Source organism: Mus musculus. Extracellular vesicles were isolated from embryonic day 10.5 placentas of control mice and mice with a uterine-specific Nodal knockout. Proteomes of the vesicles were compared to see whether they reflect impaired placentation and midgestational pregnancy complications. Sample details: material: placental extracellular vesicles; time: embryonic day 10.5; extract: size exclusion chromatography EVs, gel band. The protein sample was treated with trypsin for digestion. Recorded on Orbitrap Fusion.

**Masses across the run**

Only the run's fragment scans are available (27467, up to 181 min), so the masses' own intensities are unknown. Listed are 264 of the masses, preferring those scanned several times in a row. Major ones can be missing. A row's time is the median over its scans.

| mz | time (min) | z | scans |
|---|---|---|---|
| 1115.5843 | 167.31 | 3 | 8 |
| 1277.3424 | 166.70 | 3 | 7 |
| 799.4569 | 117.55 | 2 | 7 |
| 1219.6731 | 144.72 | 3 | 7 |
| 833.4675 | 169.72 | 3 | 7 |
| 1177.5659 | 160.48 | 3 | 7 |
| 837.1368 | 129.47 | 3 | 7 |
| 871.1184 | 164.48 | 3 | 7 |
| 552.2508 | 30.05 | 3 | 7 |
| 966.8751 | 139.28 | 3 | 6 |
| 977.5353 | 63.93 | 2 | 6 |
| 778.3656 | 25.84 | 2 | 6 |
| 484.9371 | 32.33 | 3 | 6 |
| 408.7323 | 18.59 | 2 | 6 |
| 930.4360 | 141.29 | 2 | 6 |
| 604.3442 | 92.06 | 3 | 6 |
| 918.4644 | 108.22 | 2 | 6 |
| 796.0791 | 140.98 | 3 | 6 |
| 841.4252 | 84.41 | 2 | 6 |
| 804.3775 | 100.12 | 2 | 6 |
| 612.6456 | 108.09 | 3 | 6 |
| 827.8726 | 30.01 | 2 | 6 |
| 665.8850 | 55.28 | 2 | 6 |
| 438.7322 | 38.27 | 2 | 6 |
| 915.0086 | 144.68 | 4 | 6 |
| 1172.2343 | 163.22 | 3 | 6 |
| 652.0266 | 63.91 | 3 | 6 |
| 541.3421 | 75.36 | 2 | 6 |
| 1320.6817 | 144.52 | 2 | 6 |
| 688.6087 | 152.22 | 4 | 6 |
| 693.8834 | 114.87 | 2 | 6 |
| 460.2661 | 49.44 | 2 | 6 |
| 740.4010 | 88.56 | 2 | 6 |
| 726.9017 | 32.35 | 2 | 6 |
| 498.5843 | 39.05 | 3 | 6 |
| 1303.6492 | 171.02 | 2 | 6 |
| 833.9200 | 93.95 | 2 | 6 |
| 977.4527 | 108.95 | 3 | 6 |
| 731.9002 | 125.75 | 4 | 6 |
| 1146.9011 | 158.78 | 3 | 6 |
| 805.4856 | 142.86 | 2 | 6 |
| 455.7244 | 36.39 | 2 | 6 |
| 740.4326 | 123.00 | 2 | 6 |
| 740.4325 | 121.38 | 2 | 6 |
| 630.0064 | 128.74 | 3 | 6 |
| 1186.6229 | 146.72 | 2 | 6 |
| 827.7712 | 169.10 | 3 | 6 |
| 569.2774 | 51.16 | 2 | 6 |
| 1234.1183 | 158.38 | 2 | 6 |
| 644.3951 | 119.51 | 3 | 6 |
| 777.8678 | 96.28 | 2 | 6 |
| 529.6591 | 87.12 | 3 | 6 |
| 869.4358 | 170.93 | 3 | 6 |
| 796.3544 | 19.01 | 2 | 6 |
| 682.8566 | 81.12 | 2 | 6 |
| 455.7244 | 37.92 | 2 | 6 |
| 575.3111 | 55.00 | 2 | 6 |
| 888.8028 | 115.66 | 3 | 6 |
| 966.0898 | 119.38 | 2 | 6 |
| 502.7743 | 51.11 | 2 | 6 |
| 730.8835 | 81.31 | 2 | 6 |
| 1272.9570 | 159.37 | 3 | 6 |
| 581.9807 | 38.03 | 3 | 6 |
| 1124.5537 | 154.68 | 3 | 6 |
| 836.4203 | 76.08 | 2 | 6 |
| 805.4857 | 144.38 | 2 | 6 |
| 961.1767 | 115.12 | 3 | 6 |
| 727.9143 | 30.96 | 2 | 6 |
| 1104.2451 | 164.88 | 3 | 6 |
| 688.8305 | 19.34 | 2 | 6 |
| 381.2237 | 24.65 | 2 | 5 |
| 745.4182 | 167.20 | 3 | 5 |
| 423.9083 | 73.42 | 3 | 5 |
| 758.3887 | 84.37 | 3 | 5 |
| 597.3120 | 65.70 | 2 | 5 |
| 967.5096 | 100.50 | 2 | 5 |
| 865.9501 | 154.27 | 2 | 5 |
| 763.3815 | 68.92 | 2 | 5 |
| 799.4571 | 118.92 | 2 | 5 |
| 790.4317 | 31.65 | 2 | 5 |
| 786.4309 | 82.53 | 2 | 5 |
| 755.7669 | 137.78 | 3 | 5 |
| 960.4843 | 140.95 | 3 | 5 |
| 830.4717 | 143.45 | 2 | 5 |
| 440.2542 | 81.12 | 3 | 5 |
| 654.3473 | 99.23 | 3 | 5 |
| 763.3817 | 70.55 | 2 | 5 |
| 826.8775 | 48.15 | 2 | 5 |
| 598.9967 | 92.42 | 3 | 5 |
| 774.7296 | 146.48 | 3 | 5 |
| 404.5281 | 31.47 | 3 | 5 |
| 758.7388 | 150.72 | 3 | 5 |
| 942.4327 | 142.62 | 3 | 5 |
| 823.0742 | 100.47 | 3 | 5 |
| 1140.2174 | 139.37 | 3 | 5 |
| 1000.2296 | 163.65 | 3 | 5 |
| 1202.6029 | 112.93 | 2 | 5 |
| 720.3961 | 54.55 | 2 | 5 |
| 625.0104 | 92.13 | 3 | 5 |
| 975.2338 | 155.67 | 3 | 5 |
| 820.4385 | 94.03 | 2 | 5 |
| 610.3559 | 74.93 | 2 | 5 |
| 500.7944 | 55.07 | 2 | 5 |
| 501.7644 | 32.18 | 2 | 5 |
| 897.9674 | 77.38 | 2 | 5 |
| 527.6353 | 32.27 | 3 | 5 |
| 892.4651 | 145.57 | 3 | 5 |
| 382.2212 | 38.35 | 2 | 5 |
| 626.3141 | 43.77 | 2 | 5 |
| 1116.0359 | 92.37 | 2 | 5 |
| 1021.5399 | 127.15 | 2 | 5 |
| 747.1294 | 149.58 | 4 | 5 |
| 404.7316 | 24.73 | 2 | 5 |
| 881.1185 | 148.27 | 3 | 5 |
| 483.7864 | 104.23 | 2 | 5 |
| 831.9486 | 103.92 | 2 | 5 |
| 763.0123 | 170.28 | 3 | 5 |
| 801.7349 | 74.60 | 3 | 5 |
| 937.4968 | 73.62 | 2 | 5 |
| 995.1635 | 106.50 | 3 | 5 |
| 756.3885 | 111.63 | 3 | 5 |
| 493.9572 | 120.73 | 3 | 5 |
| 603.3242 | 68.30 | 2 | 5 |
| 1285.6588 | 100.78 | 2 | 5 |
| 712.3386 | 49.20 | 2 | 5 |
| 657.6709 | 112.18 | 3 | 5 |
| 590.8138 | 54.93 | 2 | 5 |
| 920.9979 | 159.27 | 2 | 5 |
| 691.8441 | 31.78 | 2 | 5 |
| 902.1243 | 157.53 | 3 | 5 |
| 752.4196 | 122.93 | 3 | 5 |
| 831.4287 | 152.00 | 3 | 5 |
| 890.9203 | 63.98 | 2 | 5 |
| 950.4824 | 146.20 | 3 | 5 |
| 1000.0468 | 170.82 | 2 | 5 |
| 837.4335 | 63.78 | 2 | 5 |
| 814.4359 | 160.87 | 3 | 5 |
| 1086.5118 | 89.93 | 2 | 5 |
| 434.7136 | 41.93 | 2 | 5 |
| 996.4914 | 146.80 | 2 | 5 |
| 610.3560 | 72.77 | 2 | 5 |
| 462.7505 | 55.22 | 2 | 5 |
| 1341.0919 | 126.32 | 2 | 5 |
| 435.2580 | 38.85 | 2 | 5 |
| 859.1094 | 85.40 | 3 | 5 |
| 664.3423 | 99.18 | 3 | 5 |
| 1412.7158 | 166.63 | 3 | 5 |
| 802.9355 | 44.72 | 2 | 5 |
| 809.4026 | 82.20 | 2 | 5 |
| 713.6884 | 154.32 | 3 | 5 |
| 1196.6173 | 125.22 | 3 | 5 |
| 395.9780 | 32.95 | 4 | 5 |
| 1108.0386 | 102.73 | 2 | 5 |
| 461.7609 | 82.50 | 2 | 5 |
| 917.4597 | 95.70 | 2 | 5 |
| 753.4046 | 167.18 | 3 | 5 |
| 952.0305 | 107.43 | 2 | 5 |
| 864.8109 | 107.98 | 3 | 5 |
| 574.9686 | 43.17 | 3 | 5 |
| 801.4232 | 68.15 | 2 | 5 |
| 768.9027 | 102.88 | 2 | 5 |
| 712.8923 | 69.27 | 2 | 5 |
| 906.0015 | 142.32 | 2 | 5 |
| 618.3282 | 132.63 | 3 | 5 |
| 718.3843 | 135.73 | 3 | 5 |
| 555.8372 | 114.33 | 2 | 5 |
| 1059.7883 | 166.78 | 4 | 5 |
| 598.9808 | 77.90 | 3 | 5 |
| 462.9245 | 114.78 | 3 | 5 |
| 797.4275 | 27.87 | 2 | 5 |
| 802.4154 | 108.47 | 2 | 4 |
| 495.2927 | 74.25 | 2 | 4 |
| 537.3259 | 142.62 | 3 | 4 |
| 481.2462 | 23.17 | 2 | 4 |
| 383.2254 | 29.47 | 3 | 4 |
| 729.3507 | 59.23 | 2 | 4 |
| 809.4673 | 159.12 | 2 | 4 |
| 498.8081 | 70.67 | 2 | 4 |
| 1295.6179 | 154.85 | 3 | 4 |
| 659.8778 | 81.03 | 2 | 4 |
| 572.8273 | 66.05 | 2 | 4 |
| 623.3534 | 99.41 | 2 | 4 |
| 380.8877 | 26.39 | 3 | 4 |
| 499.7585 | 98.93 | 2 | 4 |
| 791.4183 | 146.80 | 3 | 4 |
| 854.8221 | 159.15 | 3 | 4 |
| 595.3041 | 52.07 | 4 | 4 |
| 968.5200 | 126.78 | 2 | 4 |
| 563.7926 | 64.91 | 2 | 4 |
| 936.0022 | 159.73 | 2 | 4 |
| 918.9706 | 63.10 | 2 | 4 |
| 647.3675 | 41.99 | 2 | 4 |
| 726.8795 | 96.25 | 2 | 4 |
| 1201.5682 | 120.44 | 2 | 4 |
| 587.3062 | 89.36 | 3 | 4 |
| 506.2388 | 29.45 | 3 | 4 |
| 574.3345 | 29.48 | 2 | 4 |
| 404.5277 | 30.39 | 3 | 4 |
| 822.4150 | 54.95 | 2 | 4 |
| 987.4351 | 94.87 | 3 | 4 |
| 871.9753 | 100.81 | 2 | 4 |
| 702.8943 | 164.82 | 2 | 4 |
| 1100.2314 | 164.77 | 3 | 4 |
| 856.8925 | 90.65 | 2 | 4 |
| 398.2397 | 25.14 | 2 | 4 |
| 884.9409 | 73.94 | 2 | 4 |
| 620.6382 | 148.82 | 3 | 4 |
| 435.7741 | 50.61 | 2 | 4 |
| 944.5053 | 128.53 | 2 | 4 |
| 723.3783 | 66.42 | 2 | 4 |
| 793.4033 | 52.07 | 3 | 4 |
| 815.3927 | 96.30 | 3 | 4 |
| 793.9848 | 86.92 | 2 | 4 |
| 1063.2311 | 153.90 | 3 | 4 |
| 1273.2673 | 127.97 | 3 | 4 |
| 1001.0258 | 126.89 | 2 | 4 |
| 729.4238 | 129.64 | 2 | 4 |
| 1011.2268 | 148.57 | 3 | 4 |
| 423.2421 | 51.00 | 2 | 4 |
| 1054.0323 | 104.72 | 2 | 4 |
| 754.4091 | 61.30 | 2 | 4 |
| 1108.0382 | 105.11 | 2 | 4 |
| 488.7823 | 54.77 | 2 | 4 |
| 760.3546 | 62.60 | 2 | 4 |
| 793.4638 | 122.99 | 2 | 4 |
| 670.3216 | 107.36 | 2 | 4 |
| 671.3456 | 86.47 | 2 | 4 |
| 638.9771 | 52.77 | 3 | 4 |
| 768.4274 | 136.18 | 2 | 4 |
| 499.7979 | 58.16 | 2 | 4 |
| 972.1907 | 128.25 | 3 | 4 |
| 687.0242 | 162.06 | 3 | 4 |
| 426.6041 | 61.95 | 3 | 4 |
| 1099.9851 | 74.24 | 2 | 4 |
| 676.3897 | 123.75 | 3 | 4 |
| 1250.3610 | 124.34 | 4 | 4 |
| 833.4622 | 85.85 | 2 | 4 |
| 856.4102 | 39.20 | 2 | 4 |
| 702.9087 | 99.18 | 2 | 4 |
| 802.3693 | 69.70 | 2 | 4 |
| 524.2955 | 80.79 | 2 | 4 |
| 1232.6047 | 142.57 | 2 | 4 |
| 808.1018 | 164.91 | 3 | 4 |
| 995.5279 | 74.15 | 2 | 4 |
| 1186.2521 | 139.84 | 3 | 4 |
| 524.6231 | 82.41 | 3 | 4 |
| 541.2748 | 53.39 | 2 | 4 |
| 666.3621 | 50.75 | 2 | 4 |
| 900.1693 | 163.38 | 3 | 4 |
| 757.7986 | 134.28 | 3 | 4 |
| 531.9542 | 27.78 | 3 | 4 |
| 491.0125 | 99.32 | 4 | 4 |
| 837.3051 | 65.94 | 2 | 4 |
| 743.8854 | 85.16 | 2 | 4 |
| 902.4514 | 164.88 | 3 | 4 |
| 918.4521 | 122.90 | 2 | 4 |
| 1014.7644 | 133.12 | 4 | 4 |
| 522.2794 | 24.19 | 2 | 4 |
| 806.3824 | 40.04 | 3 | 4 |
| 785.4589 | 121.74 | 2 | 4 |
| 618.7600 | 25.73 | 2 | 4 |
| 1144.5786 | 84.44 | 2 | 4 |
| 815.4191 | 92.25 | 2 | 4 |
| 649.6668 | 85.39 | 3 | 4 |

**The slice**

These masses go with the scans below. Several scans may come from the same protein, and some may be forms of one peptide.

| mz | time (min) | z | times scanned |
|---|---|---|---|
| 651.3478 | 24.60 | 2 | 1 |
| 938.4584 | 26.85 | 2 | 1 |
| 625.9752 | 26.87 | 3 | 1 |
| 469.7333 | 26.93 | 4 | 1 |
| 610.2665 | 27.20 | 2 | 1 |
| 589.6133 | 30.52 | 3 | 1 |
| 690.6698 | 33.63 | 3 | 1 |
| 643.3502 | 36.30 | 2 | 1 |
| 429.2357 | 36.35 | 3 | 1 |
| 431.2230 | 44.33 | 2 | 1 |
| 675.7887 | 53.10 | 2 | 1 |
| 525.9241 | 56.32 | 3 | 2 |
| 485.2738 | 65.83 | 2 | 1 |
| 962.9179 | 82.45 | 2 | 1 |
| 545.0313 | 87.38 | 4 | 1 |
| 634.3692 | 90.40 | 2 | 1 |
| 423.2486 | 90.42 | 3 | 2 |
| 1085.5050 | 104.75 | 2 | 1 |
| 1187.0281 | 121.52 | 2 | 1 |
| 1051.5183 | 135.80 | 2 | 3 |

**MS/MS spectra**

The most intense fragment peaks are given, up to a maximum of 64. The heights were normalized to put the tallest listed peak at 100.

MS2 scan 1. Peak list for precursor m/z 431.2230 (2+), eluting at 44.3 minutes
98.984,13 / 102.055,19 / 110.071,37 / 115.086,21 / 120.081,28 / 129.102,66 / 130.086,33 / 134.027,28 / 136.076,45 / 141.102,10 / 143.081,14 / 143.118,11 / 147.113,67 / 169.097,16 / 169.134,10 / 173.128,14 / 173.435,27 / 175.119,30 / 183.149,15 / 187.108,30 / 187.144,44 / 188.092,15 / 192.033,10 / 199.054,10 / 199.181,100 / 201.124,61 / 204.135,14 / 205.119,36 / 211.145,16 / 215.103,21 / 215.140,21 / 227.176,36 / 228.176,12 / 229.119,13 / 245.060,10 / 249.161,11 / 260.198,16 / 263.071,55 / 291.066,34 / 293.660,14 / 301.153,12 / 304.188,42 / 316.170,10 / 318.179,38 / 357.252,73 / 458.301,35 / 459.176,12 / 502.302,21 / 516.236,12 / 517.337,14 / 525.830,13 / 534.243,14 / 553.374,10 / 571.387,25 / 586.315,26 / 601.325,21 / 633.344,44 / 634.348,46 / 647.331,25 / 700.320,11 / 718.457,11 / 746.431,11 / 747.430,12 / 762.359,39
Best hit: C[+58.0055]ELTPLK
Posterior probability: 0.90
Source protein: WD repeat-containing protein 26 (Wdr26, Q8C6G8)
Peak labels: 102.055 = E immonium; 129.102 = y1-H2O; 130.086 = y1-NH3; 134.027 = a1; 147.113 = y1; 260.198 = y2; 263.071 = a2; 291.066 = b2; 357.252 = y3; 458.301 = y4; 553.374 = y5-H2O; 571.387 = y5

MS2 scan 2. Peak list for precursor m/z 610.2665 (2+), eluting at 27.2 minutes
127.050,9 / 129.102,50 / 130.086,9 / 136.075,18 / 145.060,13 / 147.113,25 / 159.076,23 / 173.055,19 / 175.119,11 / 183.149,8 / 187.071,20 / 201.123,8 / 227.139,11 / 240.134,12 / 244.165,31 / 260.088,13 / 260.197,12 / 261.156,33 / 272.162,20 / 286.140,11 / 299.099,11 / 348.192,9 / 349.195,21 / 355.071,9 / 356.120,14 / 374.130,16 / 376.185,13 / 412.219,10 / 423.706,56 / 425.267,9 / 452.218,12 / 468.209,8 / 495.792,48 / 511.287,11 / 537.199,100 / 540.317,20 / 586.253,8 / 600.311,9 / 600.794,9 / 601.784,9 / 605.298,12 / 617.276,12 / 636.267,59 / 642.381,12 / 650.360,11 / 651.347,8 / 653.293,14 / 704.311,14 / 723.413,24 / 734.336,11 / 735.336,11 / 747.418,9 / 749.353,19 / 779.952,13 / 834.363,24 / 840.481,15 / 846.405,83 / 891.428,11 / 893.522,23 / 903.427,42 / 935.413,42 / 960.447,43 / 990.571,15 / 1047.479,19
Best hit: GDSGGPLVC[+58.0055]DNK
Posterior probability: 0.90
Source protein: Granzyme E (Gzme, P08884)
Peak labels: 129.102 = y1-H2O; 130.086 = y1-NH3; 145.060 = a2; 147.113 = y1; 173.055 = b2; 260.088 = b3; 261.156 = y2; 299.099 = b4-H2O; 356.120 = b5-H2O; 374.130 = b5; 376.185 = y3; 423.706 = y7 2+; 452.218 = y8 2+; 537.199 = y4; 586.253 = internal PLVC[+58.0055]D; 636.267 = y5; 749.353 = y6; 846.405 = y7; 903.427 = y8; 960.447 = y9; 1047.479 = y10

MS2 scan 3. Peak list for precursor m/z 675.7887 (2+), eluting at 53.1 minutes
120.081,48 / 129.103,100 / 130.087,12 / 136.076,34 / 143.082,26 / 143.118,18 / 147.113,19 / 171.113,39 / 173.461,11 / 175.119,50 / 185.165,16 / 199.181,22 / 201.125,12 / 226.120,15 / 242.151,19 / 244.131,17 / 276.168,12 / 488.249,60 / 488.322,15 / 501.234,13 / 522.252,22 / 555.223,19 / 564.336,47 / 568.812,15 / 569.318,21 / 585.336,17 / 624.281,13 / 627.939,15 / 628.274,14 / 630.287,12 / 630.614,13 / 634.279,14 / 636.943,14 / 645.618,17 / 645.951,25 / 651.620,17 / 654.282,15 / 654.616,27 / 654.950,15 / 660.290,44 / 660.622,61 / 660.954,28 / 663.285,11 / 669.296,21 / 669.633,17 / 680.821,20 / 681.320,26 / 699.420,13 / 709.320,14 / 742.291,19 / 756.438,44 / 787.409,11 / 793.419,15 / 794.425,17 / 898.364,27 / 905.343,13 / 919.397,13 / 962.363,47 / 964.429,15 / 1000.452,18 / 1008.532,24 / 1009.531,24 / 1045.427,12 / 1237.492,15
Best hit: IGAFGYM[+15.9949]EC[+58.0055]SAK
Posterior probability: 0.90
Source protein: Transforming protein RhoA (Rhoa, Q9QUI0)
Peak labels: 120.081 = F immonium; 129.103 = y1-H2O; 130.087 = y1-NH3; 136.076 = Y immonium; 143.118 = a2; 147.113 = y1; 171.113 = b2; 201.125 = y2-NH3; 242.151 = b3; 555.223 = y9 2+; 898.364 = y8-CH4SO; 905.343 = y7; 962.363 = y8; 1045.427 = y9-CH4SO; 1237.492 = y11

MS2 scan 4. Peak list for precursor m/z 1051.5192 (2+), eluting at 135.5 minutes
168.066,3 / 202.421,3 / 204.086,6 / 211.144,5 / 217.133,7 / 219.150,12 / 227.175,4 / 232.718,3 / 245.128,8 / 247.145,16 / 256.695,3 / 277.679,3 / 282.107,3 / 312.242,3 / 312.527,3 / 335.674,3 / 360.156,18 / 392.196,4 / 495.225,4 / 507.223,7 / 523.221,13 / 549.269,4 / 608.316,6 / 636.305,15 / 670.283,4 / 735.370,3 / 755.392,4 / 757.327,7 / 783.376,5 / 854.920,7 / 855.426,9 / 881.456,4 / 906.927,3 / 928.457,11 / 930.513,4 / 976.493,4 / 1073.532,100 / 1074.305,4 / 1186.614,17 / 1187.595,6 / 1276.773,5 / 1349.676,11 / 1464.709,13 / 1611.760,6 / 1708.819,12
Best hit: FVFPFDYLPAEQVC[+58.0055]AVAK
Posterior probability: 0.90
Source protein: Dysferlin (Dysf, Q9ESD7)
Peak labels: 211.144 = internal LP; 217.133 = internal FP-CO; 219.150 = a2; 245.128 = internal FP; 247.145 = b2; 360.156 = internal PFD; 392.196 = internal FPF; 507.223 = internal FPFD; 523.221 = internal PFDY; 549.269 = y5; 636.305 = internal PFDYL; 854.920 = y15 2+; 855.426 = y15 2+ M+1; 928.457 = y16 2+; 976.493 = y9; 1073.532 = y10; 1186.614 = y11; 1349.676 = y12; 1464.709 = y13; 1611.760 = y14; 1708.819 = y15

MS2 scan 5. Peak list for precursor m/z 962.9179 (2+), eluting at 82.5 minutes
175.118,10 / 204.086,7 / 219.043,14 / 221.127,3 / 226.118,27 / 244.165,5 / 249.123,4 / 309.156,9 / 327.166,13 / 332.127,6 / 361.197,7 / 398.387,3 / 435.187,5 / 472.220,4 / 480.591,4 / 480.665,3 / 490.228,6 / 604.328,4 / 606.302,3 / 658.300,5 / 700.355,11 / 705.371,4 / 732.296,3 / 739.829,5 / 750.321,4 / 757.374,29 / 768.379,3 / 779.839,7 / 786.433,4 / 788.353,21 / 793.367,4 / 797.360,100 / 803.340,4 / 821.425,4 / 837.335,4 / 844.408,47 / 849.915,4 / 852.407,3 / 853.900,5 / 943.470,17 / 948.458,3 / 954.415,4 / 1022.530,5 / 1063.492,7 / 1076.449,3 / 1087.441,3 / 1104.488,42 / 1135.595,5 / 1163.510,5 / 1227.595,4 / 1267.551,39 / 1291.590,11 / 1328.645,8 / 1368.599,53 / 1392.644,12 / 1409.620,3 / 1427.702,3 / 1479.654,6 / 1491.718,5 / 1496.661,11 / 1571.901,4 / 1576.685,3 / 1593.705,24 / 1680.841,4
Best hit: C[+58.0055]GLPQTYC[+58.0055]VSGPNQWR
Posterior probability: 0.90
Source protein: Dysferlin (Dysf, Q9ESD7)
Peak labels: 175.118 = y1; 219.043 = b2; 226.118 = internal PQ; 309.156 = internal PQT-H2O; 327.166 = internal PQT; 332.127 = b3; 361.197 = y2; 490.228 = internal PQTY; 700.355 = y5; 739.829 = y12-H2O 2+; 750.321 = internal PQTYC[+58.0055]V; 757.374 = y6; 788.353 = y13-H2O 2+; 797.360 = y13 2+; 803.340 = b7-H2O; 844.408 = y7; 853.900 = y14 2+; 943.470 = y8; 954.415 = p-NH3 2+; 1104.488 = y9; 1267.551 = y10; 1368.599 = y11; 1496.661 = y12; 1576.685 = y13-NH3; 1593.705 = y13

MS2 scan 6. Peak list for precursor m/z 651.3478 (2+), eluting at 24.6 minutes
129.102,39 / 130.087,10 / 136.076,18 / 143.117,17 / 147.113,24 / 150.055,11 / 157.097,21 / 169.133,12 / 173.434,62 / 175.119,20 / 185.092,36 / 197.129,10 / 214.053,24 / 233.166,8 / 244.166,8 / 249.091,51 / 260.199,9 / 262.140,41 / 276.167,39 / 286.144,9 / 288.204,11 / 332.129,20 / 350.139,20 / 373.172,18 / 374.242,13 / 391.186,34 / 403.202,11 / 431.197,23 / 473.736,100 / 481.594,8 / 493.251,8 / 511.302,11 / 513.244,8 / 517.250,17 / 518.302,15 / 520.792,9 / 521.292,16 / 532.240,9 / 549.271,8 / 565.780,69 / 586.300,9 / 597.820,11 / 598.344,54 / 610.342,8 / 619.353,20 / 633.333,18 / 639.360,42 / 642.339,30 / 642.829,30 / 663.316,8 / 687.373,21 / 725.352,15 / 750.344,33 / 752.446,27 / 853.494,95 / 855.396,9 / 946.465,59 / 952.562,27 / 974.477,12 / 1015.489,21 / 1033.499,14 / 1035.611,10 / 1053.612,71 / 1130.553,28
Best hit: TM(+15.99)TVTLGAHNIK
Posterior probability: 0.99
Source protein: Granzyme E (Gzme, P08884)
Peak labels: 129.102 = y1-H2O; 130.087 = y1-NH3; 147.113 = y1; 185.092 = b2-CH4SO; 249.091 = b2; 260.199 = y2; 286.144 = b3-CH4SO; 332.129 = b3-H2O; 350.139 = b3; 374.242 = y3; 431.197 = b4-H2O; 511.302 = y4; 513.244 = b10-NH3 2+; 518.302 = y10-H2O 2+; 619.353 = p-CH4SO 2+; 639.360 = y6; 752.446 = y7; 853.494 = y8; 952.562 = y9; 1053.612 = y10

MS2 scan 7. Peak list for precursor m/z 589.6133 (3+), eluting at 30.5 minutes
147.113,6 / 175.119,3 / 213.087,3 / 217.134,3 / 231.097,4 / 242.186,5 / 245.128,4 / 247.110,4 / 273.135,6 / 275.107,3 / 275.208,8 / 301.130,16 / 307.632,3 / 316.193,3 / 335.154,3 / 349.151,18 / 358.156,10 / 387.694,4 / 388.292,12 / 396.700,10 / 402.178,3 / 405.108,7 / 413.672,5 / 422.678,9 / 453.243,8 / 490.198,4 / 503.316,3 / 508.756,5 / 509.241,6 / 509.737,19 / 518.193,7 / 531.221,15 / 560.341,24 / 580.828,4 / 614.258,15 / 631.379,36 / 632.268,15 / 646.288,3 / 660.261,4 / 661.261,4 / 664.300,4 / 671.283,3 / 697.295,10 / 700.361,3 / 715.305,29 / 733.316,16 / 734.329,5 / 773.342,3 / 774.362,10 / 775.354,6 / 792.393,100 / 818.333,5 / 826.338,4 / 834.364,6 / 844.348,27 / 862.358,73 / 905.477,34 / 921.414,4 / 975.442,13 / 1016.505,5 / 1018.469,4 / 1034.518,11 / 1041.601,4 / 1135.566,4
Best hit: HYTETTEIC[+58.0055]AGDLKK
Posterior probability: 0.90
Source protein: Granzyme E (Gzme, P08884)
Peak labels: 147.113 = y1; 213.087 = internal TE-H2O; 231.097 = internal TE; 242.186 = internal LK; 247.110 = internal IC[+58.0055]-CO; 273.135 = a2; 275.107 = internal IC[+58.0055]; 275.208 = y2; 301.130 = b2; 307.632 = b5-H2O 2+; 316.193 = y6 2+; 358.156 = b6-H2O 2+; 387.694 = y7-H2O 2+; 388.292 = y3; 396.700 = y7 2+; 402.178 = b3; 405.108 = internal C[+58.0055]AGD; 422.678 = b7-H2O 2+; 453.243 = y8 2+; 503.316 = y4; 508.756 = y9-H2O 2+; 531.221 = b4; 560.341 = y5; 614.258 = b5-H2O; 631.379 = y6; 632.268 = b5; 715.305 = b6-H2O; 733.316 = b6; 734.329 = b6 M+1; 792.393 = y7; 834.364 = a7; 844.348 = b7-H2O; 862.358 = b7; 905.477 = y8; 975.442 = b8; 1016.505 = y9-H2O; 1034.518 = y9; 1135.566 = y10

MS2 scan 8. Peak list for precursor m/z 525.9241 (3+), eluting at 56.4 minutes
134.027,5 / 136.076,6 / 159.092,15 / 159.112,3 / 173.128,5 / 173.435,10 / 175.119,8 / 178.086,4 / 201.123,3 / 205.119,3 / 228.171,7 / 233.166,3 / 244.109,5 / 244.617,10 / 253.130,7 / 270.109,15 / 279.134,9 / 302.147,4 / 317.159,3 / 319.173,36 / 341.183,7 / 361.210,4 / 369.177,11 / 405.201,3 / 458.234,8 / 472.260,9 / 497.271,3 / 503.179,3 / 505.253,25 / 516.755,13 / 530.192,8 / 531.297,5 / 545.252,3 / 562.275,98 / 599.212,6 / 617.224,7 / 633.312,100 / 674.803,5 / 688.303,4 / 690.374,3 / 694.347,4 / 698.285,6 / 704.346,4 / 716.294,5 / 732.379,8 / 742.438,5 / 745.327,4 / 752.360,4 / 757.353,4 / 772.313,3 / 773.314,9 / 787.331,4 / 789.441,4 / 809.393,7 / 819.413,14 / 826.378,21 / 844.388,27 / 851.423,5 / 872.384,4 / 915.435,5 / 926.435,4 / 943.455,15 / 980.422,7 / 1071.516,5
Best hit: VKPGDVC[+58.0055]SVAGWGSR
Posterior probability: 0.90
Source protein: Granzyme E (Gzme, P08884) (or a close relative)
Peak labels: 159.092 = W immonium; 175.119 = y1; 228.171 = b2; 244.109 = internal GW; 244.617 = y4-NH3 2+; 253.130 = y4 2+; 270.109 = internal PGD; 302.147 = y3-NH3; 317.159 = y6 2+; 319.173 = y3; 369.177 = internal PGDV; 497.271 = b5; 505.253 = y4; 530.192 = internal PGDVC[+58.0055]; 545.252 = y5-NH3; 562.275 = y5; 617.224 = internal PGDVC[+58.0055]S; 633.312 = y6; 674.803 = y13 2+; 732.379 = y7; 757.353 = b7; 819.413 = y8; 826.378 = b8-H2O; 844.388 = b8; 926.435 = b9-NH3; 943.455 = b9; 980.422 = y9; 1071.516 = b11

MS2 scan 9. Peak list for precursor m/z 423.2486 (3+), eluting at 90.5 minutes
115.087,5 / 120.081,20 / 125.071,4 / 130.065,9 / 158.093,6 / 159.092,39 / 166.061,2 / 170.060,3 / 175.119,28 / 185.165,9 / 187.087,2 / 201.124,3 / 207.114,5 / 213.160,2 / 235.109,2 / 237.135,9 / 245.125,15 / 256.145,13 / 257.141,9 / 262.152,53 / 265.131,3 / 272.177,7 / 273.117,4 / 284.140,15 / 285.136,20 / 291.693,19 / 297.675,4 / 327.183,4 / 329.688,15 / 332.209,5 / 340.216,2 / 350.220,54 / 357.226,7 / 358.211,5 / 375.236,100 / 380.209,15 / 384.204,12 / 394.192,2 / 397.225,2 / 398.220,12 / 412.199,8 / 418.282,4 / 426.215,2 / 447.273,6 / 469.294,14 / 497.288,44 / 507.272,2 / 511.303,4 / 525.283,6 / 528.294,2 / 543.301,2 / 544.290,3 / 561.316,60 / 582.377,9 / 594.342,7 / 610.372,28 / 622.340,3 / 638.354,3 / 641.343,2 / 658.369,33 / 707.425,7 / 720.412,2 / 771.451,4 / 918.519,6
Best hit: IVHFLPWISR
Posterior probability: 0.99
Source protein: Granzyme E (Gzme, P08884)
Peak labels: 120.081 = F immonium; 158.093 = y1-NH3; 159.092 = W immonium; 175.119 = y1; 185.165 = a2; 201.124 = internal IS; 213.160 = b2; 237.135 = internal VH; 245.125 = y2-NH3; 256.145 = internal PW-CO; 257.141 = internal HF-CO; 262.152 = y2; 284.140 = internal PW; 285.136 = internal HF; 329.688 = y5 2+; 332.209 = b3-H2O; 350.220 = b3; 357.226 = y3-H2O; 358.211 = y3-NH3; 375.236 = y3; 384.204 = internal VHF; 397.225 = internal LPW; 398.220 = internal HFL; 469.294 = a4; 497.288 = b4; 528.294 = y8 2+; 543.301 = y4-H2O; 544.290 = y4-NH3; 561.316 = y4; 582.377 = a5; 610.372 = b5; 641.343 = y5-NH3; 658.369 = y5; 707.425 = b6; 771.451 = y6; 918.519 = y7

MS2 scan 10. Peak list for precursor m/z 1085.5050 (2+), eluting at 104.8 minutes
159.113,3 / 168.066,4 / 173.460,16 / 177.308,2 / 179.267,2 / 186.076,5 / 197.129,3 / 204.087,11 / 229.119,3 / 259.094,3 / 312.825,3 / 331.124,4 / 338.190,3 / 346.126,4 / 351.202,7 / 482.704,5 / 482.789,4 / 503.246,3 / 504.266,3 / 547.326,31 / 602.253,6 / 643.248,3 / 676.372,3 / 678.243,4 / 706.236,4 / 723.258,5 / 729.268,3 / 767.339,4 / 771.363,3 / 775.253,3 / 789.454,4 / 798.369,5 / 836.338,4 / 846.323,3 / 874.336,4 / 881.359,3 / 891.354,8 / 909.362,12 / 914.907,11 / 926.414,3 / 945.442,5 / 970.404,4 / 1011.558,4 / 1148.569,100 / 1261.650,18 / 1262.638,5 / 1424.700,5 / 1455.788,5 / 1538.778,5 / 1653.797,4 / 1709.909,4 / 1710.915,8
Best hit: SVSDQDNYIPC[+58.0055]TLEPVFGK
Posterior probability: 0.90
Source protein: Dysferlin (Dysf, Q9ESD7)
Peak labels: 159.113 = a2; 197.129 = internal PV; 331.124 = internal SDQ; 351.202 = y3; 547.326 = y5; 602.253 = internal PC[+58.0055]TLE; 676.372 = y6; 729.268 = b7-NH3; 789.454 = y7; 881.359 = a8; 891.354 = b8-H2O; 909.362 = b8; 1148.569 = y10; 1261.650 = y11; 1262.638 = y11 M+1; 1424.700 = y12; 1538.778 = y13; 1653.797 = y14

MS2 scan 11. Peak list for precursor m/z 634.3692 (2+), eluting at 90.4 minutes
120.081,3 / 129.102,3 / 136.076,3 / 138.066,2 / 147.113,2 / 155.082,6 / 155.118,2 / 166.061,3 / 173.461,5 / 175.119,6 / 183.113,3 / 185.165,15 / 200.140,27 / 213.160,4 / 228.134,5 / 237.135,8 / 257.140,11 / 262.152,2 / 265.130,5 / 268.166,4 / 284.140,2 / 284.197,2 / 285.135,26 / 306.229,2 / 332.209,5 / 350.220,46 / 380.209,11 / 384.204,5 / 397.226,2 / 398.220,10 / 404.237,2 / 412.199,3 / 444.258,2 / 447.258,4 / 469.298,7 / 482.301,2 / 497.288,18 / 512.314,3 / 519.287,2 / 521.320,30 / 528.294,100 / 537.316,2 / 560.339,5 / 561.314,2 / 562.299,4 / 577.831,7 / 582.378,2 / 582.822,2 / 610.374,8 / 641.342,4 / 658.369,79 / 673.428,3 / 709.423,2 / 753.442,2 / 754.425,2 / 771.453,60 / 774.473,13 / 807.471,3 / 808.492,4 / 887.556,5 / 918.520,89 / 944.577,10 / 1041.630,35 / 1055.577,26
The same neutral mass as scan 9, in a different charge state and at about the same time. The peaks in common include scan 9's b5, y1, y2, y4, y5, y6, y7 and y8 2+.
Best hit: IVHFLPWISR
Posterior probability: 0.99
Source protein: Granzyme E (Gzme, P08884)
Peak labels: 120.081 = F immonium; 175.119 = y1; 185.165 = a2; 213.160 = b2; 237.135 = internal VH; 257.140 = internal HF-CO; 262.152 = y2; 284.140 = internal PW; 285.135 = internal HF; 332.209 = b3-H2O; 350.220 = b3; 384.204 = internal VHF; 397.226 = internal LPW; 398.220 = internal HFL; 447.258 = b7 2+; 469.298 = a4; 497.288 = b4; 519.287 = y8-H2O 2+; 528.294 = y8 2+; 561.314 = y4; 577.831 = y9 2+; 582.378 = a5; 610.374 = b5; 641.342 = y5-NH3; 658.369 = y5; 753.442 = y6-H2O; 754.425 = y6-NH3; 771.453 = y6; 918.520 = y7; 1055.577 = y8
Likely also present: NIPGITLLNVSK, 2+, precursor 634.88. Ions: 147.113 = y1; 228.134 = b2; 560.339 = y5; 673.428 = y6; 709.423 = b7; 774.473 = y7; 887.556 = y8; 944.577 = y9; 1041.630 = y10

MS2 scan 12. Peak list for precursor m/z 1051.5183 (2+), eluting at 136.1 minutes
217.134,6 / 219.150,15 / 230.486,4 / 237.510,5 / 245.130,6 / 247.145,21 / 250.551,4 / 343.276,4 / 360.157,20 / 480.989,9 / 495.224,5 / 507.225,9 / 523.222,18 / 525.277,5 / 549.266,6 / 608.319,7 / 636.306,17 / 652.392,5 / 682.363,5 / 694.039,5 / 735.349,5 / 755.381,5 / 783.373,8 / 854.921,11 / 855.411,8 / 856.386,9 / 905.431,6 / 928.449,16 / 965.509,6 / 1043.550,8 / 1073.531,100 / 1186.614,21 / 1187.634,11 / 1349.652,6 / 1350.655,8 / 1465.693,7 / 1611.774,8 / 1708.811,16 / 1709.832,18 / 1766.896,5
Same precursor as scan 4. Recurring here: scan 4's y5, y10, y11, y12, y14, y15, y15 2+ and y16 2+.
Best hit: FVFPFDYLPAEQVC[+58.0055]AVAK
Posterior probability: 0.90
Source protein: Dysferlin (Dysf, Q9ESD7)
Peak labels: 217.134 = internal FP-CO; 219.150 = a2; 245.130 = internal FP; 247.145 = b2; 360.157 = internal PFD; 507.225 = internal FPFD; 523.222 = internal PFDY; 549.266 = y5; 636.306 = internal PFDYL; 735.349 = b6-H2O; 854.921 = y15 2+; 855.411 = y15 2+ M+1; 905.431 = y8; 928.449 = y16 2+; 1073.531 = y10; 1186.614 = y11; 1187.634 = y11 M+1; 1349.652 = y12; 1350.655 = y12 M+1; 1611.774 = y14; 1708.811 = y15; 1709.832 = y15 M+1

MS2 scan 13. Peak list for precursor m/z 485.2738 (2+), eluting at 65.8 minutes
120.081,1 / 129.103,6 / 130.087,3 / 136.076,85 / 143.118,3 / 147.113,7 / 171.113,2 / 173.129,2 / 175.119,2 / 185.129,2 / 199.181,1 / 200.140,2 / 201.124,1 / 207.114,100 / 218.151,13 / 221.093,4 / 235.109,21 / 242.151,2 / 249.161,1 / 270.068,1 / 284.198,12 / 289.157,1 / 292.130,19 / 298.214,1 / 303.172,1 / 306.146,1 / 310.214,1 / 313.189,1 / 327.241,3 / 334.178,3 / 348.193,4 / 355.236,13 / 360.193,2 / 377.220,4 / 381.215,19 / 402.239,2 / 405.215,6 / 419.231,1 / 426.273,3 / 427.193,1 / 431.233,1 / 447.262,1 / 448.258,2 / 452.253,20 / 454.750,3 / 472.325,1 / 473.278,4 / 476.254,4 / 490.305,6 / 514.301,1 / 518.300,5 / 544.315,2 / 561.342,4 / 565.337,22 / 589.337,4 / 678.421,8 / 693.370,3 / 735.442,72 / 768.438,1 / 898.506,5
Best hit: AYGLLAYAK
Posterior probability: 0.99
Source protein: Granzyme E (Gzme, P08884)
Peak labels: 129.103 = y1-H2O; 130.087 = y1-NH3; 136.076 = Y immonium; 143.118 = internal GL-CO; 147.113 = y1; 171.113 = internal GL; 185.129 = internal LA; 200.140 = y2-H2O; 201.124 = y2-NH3; 207.114 = a2; 218.151 = y2; 221.093 = internal YG; 235.109 = b2; 284.198 = internal GLL; 292.130 = b3; 298.214 = internal LLA; 306.146 = internal AYA; 334.178 = internal YGL; 348.193 = internal LAY; 355.236 = internal GLLA; 377.220 = a4; 381.215 = y3; 405.215 = b4; 419.231 = internal LAYA; 447.262 = internal YGLL; 452.253 = y4; 490.305 = a5; 518.300 = b5; 561.342 = a6; 565.337 = y5; 589.337 = b6; 678.421 = y6; 735.442 = y7; 898.506 = y8

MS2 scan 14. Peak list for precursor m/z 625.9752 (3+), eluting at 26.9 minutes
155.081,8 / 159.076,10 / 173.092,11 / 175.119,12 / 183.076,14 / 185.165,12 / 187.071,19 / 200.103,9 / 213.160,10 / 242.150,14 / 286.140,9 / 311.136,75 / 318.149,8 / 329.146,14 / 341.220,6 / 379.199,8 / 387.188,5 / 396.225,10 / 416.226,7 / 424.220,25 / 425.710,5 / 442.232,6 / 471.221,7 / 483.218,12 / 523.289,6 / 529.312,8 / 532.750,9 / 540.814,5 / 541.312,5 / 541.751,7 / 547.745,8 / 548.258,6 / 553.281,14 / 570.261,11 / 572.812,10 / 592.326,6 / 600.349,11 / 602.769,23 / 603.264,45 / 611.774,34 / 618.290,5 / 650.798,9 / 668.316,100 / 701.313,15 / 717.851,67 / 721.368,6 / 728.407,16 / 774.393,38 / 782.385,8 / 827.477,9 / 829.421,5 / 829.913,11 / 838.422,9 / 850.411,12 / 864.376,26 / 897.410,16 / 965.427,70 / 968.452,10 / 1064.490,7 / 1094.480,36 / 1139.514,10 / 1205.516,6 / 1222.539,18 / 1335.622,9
Best hit: EAQLVIQEDEEC[+58.0055]KKR
Posterior probability: 0.90
Source protein: Granzyme E (Gzme, P08884)
Peak labels: 173.092 = a2; 175.119 = y1; 183.076 = b2-H2O; 185.165 = internal LV-CO; 200.103 = internal AQ; 213.160 = internal LV; 242.150 = internal QL; 311.136 = b3-H2O; 329.146 = b3; 341.220 = internal QLV; 424.220 = b4-H2O; 425.710 = y6 2+; 442.232 = b4; 483.218 = y7 2+; 523.289 = b5-H2O; 547.745 = y8 2+; 592.326 = y4; 602.769 = y9-H2O 2+; 603.264 = y9-NH3 2+; 611.774 = y9 2+; 668.316 = y10 2+; 717.851 = y11 2+; 721.368 = y5; 774.393 = y12 2+; 829.421 = y13-H2O 2+; 829.913 = y13-NH3 2+; 838.422 = y13 2+; 850.411 = y6; 1094.480 = y8; 1205.516 = y9-NH3; 1222.539 = y9; 1335.622 = y10

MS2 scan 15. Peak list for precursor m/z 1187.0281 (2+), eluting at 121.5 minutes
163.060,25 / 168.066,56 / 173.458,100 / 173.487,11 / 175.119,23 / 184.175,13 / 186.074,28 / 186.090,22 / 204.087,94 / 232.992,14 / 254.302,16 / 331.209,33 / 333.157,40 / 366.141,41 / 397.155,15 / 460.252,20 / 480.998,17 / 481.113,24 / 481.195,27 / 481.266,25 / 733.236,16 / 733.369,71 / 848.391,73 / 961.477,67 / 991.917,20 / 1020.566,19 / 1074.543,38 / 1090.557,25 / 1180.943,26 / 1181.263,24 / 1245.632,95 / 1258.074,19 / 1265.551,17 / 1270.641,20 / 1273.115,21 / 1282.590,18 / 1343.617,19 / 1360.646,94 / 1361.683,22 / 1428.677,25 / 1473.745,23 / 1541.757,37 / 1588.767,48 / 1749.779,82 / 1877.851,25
Best hit: GQFYQC[+58.0055]DLDGNLLDSWEGVR
Posterior probability: 0.90
Source protein: WD repeat-containing protein 26 (Wdr26, Q8C6G8)
Peak labels: 175.119 = y1; 186.090 = b2; 331.209 = y3; 333.157 = b3; 460.252 = y4; 733.369 = y6; 848.391 = y7; 961.477 = y8; 1074.543 = y9; 1245.632 = y11; 1343.617 = y12-NH3; 1360.646 = y12; 1473.745 = y13; 1588.767 = y14; 1749.779 = y15; 1877.851 = y16

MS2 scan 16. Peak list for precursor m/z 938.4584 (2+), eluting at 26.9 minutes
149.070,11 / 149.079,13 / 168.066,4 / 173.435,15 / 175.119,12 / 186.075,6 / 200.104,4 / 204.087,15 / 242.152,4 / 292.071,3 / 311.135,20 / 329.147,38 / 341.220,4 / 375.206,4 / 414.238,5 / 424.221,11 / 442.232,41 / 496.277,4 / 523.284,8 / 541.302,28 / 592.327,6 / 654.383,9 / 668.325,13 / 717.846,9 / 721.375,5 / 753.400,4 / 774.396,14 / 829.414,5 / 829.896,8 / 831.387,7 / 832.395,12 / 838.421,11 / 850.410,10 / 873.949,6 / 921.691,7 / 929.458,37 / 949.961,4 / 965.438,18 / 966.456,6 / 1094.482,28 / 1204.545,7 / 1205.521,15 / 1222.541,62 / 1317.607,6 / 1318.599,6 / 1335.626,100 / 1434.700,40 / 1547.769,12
Same neutral mass as scan 14, in a different charge state and at about the same time. Shared peaks include scan 14's y6, y8, y9, y10, y10 2+, y11 2+, y12 2+ and y13 2+.
Best hit: EAQLVIQEDEEC[+58.0055]KKR
Posterior probability: 0.90
Source protein: Granzyme E (Gzme, P08884)
Peak labels: 175.119 = y1; 200.104 = internal AQ; 242.152 = internal QL; 311.135 = b3-H2O; 329.147 = b3; 341.220 = internal QLV; 414.238 = a4; 424.221 = b4-H2O; 442.232 = b4; 523.284 = b5-H2O; 541.302 = b5; 592.327 = y4; 654.383 = b6; 668.325 = y10 2+; 717.846 = y11 2+; 721.375 = y5; 774.396 = y12 2+; 829.414 = y13-H2O 2+; 829.896 = y13-NH3 2+; 832.395 = y6-H2O; 838.421 = y13 2+; 850.410 = y6; 873.949 = y14 2+; 929.458 = p-H2O 2+; 965.438 = y7; 966.456 = y7 M+1; 1094.482 = y8; 1204.545 = y9-H2O; 1205.521 = y9-NH3; 1222.541 = y9; 1317.607 = y10-H2O; 1318.599 = y10-NH3; 1335.626 = y10; 1434.700 = y11; 1547.769 = y12

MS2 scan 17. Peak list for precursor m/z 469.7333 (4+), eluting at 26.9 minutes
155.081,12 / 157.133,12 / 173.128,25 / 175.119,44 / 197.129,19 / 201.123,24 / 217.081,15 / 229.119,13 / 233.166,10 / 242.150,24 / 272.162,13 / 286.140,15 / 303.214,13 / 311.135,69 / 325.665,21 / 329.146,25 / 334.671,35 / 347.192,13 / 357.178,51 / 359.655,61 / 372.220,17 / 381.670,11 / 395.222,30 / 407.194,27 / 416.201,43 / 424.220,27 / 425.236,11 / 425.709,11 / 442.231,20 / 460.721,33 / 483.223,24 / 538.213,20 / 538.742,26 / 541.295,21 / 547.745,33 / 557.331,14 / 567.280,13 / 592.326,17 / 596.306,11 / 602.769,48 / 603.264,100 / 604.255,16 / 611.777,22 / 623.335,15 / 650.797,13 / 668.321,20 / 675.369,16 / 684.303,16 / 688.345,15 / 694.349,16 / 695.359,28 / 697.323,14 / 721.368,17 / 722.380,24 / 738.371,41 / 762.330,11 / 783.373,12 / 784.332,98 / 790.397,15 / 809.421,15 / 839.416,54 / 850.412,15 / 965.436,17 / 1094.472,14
Same neutral mass as scan 14, at another charge and at about the same time. The peaks in common include that scan's y5, y6, y6 2+, y7 2+, y8, y8 2+, y9 2+ and y10 2+.
Best hit: EAQLVIQEDEEC[+58.0055]KKR
Posterior probability: 0.90
Source protein: Granzyme E (Gzme, P08884)
Peak labels: 175.119 = y1; 303.214 = y2; 311.135 = b3-H2O; 329.146 = b3; 424.220 = b4-H2O; 425.709 = y6 2+; 442.231 = b4; 483.223 = y7 2+; 538.742 = y8-H2O 2+; 541.295 = b5; 547.745 = y8 2+; 592.326 = y4; 602.769 = y9-H2O 2+; 603.264 = y9-NH3 2+; 611.777 = y9 2+; 668.321 = y10 2+; 721.368 = y5; 850.412 = y6; 965.436 = y7; 1094.472 = y8

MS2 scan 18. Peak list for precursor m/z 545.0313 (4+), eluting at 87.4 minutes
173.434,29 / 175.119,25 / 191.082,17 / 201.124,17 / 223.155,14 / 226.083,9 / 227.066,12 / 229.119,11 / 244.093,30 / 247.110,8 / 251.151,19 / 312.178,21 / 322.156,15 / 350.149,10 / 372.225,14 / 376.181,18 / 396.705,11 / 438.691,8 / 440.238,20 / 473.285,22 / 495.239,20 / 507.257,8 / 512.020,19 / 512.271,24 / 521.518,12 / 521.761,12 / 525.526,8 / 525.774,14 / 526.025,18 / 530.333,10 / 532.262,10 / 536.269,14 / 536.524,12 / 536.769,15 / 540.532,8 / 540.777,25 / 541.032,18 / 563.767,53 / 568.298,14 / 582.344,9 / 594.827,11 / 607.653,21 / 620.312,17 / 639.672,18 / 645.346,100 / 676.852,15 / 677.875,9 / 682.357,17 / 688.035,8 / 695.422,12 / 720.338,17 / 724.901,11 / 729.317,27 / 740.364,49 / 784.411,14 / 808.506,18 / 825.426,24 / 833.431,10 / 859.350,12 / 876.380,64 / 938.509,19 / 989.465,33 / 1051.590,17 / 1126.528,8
Best hit: DQLRPSQLLHLFC[+58.0055]QQHR
Posterior probability: 0.90
Source protein: Dysferlin (Dysf, Q9ESD7)
Peak labels: 175.119 = y1; 223.155 = internal LH-CO; 226.083 = b2-H2O; 227.066 = b2-NH3; 244.093 = b2; 251.151 = internal LH; 312.178 = y2; 376.181 = y8 3+; 438.691 = y6 2+; 440.238 = y3; 495.239 = y7 2+; 540.532 = p-H2O 4+; 540.777 = p-NH3 4+; 541.032 = p-NH3 4+ M+1; 563.767 = y8 2+; 568.298 = y4; 594.827 = b10 2+; 607.653 = y14 3+; 620.312 = y9 2+; 645.346 = y15 3+; 676.852 = y10 2+; 688.035 = y16 3+; 724.901 = b12 2+; 729.317 = y5; 784.411 = y12 2+; 825.426 = b7; 859.350 = y6-NH3; 876.380 = y6; 938.509 = b8; 989.465 = y7; 1051.590 = b9; 1126.528 = y8

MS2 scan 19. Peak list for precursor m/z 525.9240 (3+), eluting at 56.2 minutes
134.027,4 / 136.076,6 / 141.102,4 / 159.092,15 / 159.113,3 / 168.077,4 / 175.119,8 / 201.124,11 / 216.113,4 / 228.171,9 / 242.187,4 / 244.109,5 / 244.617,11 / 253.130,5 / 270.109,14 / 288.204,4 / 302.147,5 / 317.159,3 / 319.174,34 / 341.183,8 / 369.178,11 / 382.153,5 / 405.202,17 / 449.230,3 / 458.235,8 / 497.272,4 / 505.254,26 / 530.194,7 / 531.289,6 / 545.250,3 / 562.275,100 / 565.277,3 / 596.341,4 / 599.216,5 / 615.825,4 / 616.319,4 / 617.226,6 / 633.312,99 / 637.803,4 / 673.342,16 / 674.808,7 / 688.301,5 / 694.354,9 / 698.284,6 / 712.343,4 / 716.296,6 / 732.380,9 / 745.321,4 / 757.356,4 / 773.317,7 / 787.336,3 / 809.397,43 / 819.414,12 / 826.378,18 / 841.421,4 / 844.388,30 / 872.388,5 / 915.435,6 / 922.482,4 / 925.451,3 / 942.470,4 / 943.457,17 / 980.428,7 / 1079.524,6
The same precursor as scan 8 and at about the same time. Recurring here: scan 8's y4 2+, y5, y6, y6 2+, y7, y8, y9 and y13 2+.
Best hit: VKPGDVC[+58.0055]SVAGWGSR
Posterior probability: 0.90
Source protein: Granzyme E (Gzme, P08884) (or a close relative)
Peak labels: 159.092 = W immonium; 175.119 = y1; 216.113 = internal GW-CO; 228.171 = b2; 244.109 = internal GW; 244.617 = y4-NH3 2+; 253.130 = y4 2+; 270.109 = internal PGD; 302.147 = y3-NH3; 317.159 = y6 2+; 319.174 = y3; 369.178 = internal PGDV; 497.272 = b5; 505.254 = y4; 530.194 = internal PGDVC[+58.0055]; 545.250 = y5-NH3; 562.275 = y5; 596.341 = b6; 617.226 = internal PGDVC[+58.0055]S; 633.312 = y6; 674.808 = y13 2+; 732.380 = y7; 757.356 = b7; 819.414 = y8; 826.378 = b8-H2O; 844.388 = b8; 925.451 = b9-H2O; 943.457 = b9; 980.428 = y9

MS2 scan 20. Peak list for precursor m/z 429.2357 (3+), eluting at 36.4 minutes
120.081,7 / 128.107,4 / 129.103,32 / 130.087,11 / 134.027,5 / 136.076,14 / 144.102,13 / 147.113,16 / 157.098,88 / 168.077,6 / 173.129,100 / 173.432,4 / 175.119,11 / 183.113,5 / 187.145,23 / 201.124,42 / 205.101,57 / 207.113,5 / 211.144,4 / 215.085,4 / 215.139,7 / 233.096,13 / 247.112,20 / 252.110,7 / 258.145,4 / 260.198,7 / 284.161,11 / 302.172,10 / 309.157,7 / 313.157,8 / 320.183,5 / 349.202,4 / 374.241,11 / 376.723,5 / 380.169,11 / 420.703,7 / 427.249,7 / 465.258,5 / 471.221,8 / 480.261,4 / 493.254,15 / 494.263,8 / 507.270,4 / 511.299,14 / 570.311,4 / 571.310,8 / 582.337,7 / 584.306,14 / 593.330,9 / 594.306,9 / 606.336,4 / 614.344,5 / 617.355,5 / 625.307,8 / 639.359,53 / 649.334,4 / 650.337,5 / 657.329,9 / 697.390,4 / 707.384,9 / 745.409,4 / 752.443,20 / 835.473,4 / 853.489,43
Relative to scan 6, this peptide measures about 16.00 Da lighter. Recurring here: scan 6's y1, y2, y3, y4, y6, y7 and y8. Shifted by that mass: scan 6's b2 to 233.096.
Best hit: TMTVTLGAHNIK
Posterior probability: 0.99
Source protein: Granzyme E (Gzme, P08884)
Peak labels: 129.103 = y1-H2O; 130.087 = y1-NH3; 147.113 = y1; 205.101 = a2; 215.085 = b2-H2O; 233.096 = b2; 260.198 = y2; 284.161 = internal TVT-H2O; 302.172 = internal TVT; 320.183 = y6 2+; 374.241 = y3; 376.723 = y7 2+; 380.169 = internal GAHN; 427.249 = y8 2+; 511.299 = y4; 582.337 = y5; 639.359 = y6; 752.443 = y7; 835.473 = y8-H2O; 853.489 = y8

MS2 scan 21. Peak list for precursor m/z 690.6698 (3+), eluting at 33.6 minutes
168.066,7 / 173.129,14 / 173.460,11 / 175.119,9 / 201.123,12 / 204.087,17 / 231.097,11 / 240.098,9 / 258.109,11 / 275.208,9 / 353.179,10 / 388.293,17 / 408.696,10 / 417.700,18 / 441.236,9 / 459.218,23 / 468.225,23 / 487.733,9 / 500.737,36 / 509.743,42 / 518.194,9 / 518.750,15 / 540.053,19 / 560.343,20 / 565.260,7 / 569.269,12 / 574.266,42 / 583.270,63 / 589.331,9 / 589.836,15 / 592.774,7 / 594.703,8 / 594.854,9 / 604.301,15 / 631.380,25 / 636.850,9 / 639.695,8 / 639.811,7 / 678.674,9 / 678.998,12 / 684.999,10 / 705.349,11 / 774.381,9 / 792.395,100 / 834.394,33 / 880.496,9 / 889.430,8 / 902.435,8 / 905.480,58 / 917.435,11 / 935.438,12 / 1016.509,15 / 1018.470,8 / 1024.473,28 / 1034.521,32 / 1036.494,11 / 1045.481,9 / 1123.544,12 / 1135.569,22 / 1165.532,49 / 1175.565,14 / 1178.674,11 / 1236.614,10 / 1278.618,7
Relative to scan 7, the neutral mass is about 303.17 Da heavier. The peaks in common include scan 7's y2, y3, y5, y6, y7, y8, y9 and y10. Moved by the same mass: that scan's b2 to 604.301 (b4 here), b3 to 705.349 (b5 here), b4 to 834.394 (b6 here), b5 to 935.438 (b7 here), b6 to 1036.494 (b8 here).
Best hit: FRHYTETTEIC[+58.0055]AGDLKK
Posterior probability: 0.90
Source protein: Granzyme E (Gzme, P08884)
Peak labels: 231.097 = internal TE; 275.208 = y2; 353.179 = b5 2+; 388.293 = y3; 408.696 = b6-H2O 2+; 417.700 = b6 2+; 441.236 = b3; 459.218 = b7-H2O 2+; 468.225 = b7 2+; 509.743 = b8-H2O 2+; 518.750 = b8 2+; 560.343 = y5; 574.266 = b9-H2O 2+; 583.270 = b9 2+; 604.301 = b4; 631.380 = y6; 639.811 = b10 2+; 684.999 = p-NH3 3+; 705.349 = b5; 774.381 = y7-H2O; 792.395 = y7; 834.394 = b6; 905.480 = y8; 917.435 = b7-H2O; 935.438 = b7; 1016.509 = y9-H2O; 1018.470 = b8-H2O; 1034.521 = y9; 1036.494 = b8; 1135.569 = y10; 1165.532 = b9; 1236.614 = y11; 1278.618 = b10

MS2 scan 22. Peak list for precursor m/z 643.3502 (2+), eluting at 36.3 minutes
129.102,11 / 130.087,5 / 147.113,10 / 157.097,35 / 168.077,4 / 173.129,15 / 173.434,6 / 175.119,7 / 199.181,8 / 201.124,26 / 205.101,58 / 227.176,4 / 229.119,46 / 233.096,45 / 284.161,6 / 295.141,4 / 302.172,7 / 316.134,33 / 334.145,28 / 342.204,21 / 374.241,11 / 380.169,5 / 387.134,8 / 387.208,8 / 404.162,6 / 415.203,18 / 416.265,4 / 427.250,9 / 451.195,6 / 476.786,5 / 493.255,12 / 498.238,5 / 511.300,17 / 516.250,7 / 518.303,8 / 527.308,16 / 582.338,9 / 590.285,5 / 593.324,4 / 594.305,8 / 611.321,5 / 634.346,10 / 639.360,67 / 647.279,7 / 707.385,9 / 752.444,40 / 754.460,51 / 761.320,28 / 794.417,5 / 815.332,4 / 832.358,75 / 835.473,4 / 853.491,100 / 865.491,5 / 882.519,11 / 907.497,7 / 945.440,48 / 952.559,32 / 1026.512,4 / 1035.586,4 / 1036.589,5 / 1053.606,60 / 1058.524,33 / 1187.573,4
Same neutral mass as scan 20, in a different charge state and at about the same time. Recurring here: scan 20's y1, y3, y4, y5, y6, y7, y8 and y8 2+.
Best hit: TMTVTLGAHNIK
Posterior probability: 0.99
Source protein: Granzyme E (Gzme, P08884)
Peak labels: 129.102 = y1-H2O; 130.087 = y1-NH3; 147.113 = y1; 173.129 = internal TV-CO; 201.124 = internal TV; 205.101 = a2; 233.096 = b2; 284.161 = internal TVT-H2O; 302.172 = internal TVT; 316.134 = b3-H2O; 334.145 = b3; 374.241 = y3; 380.169 = internal GAHN; 415.203 = b4-H2O; 427.250 = y8 2+; 476.786 = y9 2+; 511.300 = y4; 516.250 = b5-H2O; 518.303 = y10-H2O 2+; 527.308 = y10 2+; 582.338 = y5; 634.346 = p-H2O 2+; 639.360 = y6; 752.444 = y7; 853.491 = y8; 952.559 = y9; 1026.512 = b10; 1036.589 = y10-NH3; 1053.606 = y10

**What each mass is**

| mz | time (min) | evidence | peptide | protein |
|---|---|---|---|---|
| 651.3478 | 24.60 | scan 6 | TM(+15.99)TVTLGAHNIK | Gzme |
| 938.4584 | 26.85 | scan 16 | EAQLVIQEDEEC[+58.0055]KKR | Gzme |
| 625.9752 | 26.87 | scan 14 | EAQLVIQEDEEC[+58.0055]KKR | Gzme |
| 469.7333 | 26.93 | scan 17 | EAQLVIQEDEEC[+58.0055]KKR | Gzme |
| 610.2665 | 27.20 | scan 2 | GDSGGPLVC[+58.0055]DNK | Gzme |
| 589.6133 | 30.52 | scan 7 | HYTETTEIC[+58.0055]AGDLKK | Gzme |
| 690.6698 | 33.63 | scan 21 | FRHYTETTEIC[+58.0055]AGDLKK | Gzme |
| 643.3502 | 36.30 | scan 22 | TMTVTLGAHNIK | Gzme |
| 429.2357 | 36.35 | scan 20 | TMTVTLGAHNIK | Gzme |
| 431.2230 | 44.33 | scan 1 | C[+58.0055]ELTPLK | Wdr26 |
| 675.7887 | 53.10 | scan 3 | IGAFGYM[+15.9949]EC[+58.0055]SAK | Rhoa |
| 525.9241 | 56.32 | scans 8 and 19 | VKPGDVC[+58.0055]SVAGWGSR | Gzme (or a close relative) |
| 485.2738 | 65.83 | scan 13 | AYGLLAYAK | Gzme |
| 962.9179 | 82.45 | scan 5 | C[+58.0055]GLPQTYC[+58.0055]VSGPNQWR | Dysf |
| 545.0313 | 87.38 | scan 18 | DQLRPSQLLHLFC[+58.0055]QQHR | Dysf |
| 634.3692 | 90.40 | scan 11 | IVHFLPWISR | Gzme |
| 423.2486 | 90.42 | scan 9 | IVHFLPWISR | Gzme |
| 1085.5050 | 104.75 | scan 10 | SVSDQDNYIPC[+58.0055]TLEPVFGK | Dysf |
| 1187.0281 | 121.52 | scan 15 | GQFYQC[+58.0055]DLDGNLLDSWEGVR | Wdr26 |
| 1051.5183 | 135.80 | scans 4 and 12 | FVFPFDYLPAEQVC[+58.0055]AVAK | Dysf |

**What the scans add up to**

- Scans 1 and 15: 2 peptides of WD repeat-containing protein 26 (Wdr26, Q8C6G8). These scans cover residues 218-224 and 448-467 of its 641 residues.
- Scans 2, 6, 7, 8, 9, 11, 13, 14, 16, 17, 19, 20, 21 and 22: 8 peptides of Granzyme E (Gzme, P08884). These scans cover residues 70-81, 137-151, 164-195, 202-222 and 234-243 of its 248 residues. 1 of the peptides could also come from a close relative.
- Scans 4, 5, 10, 12 and 18: 4 peptides of Dysferlin (Dysf, Q9ESD7). These scans cover residues 1621-1639, 1688-1720 and 1881-1898 of its 2090 residues.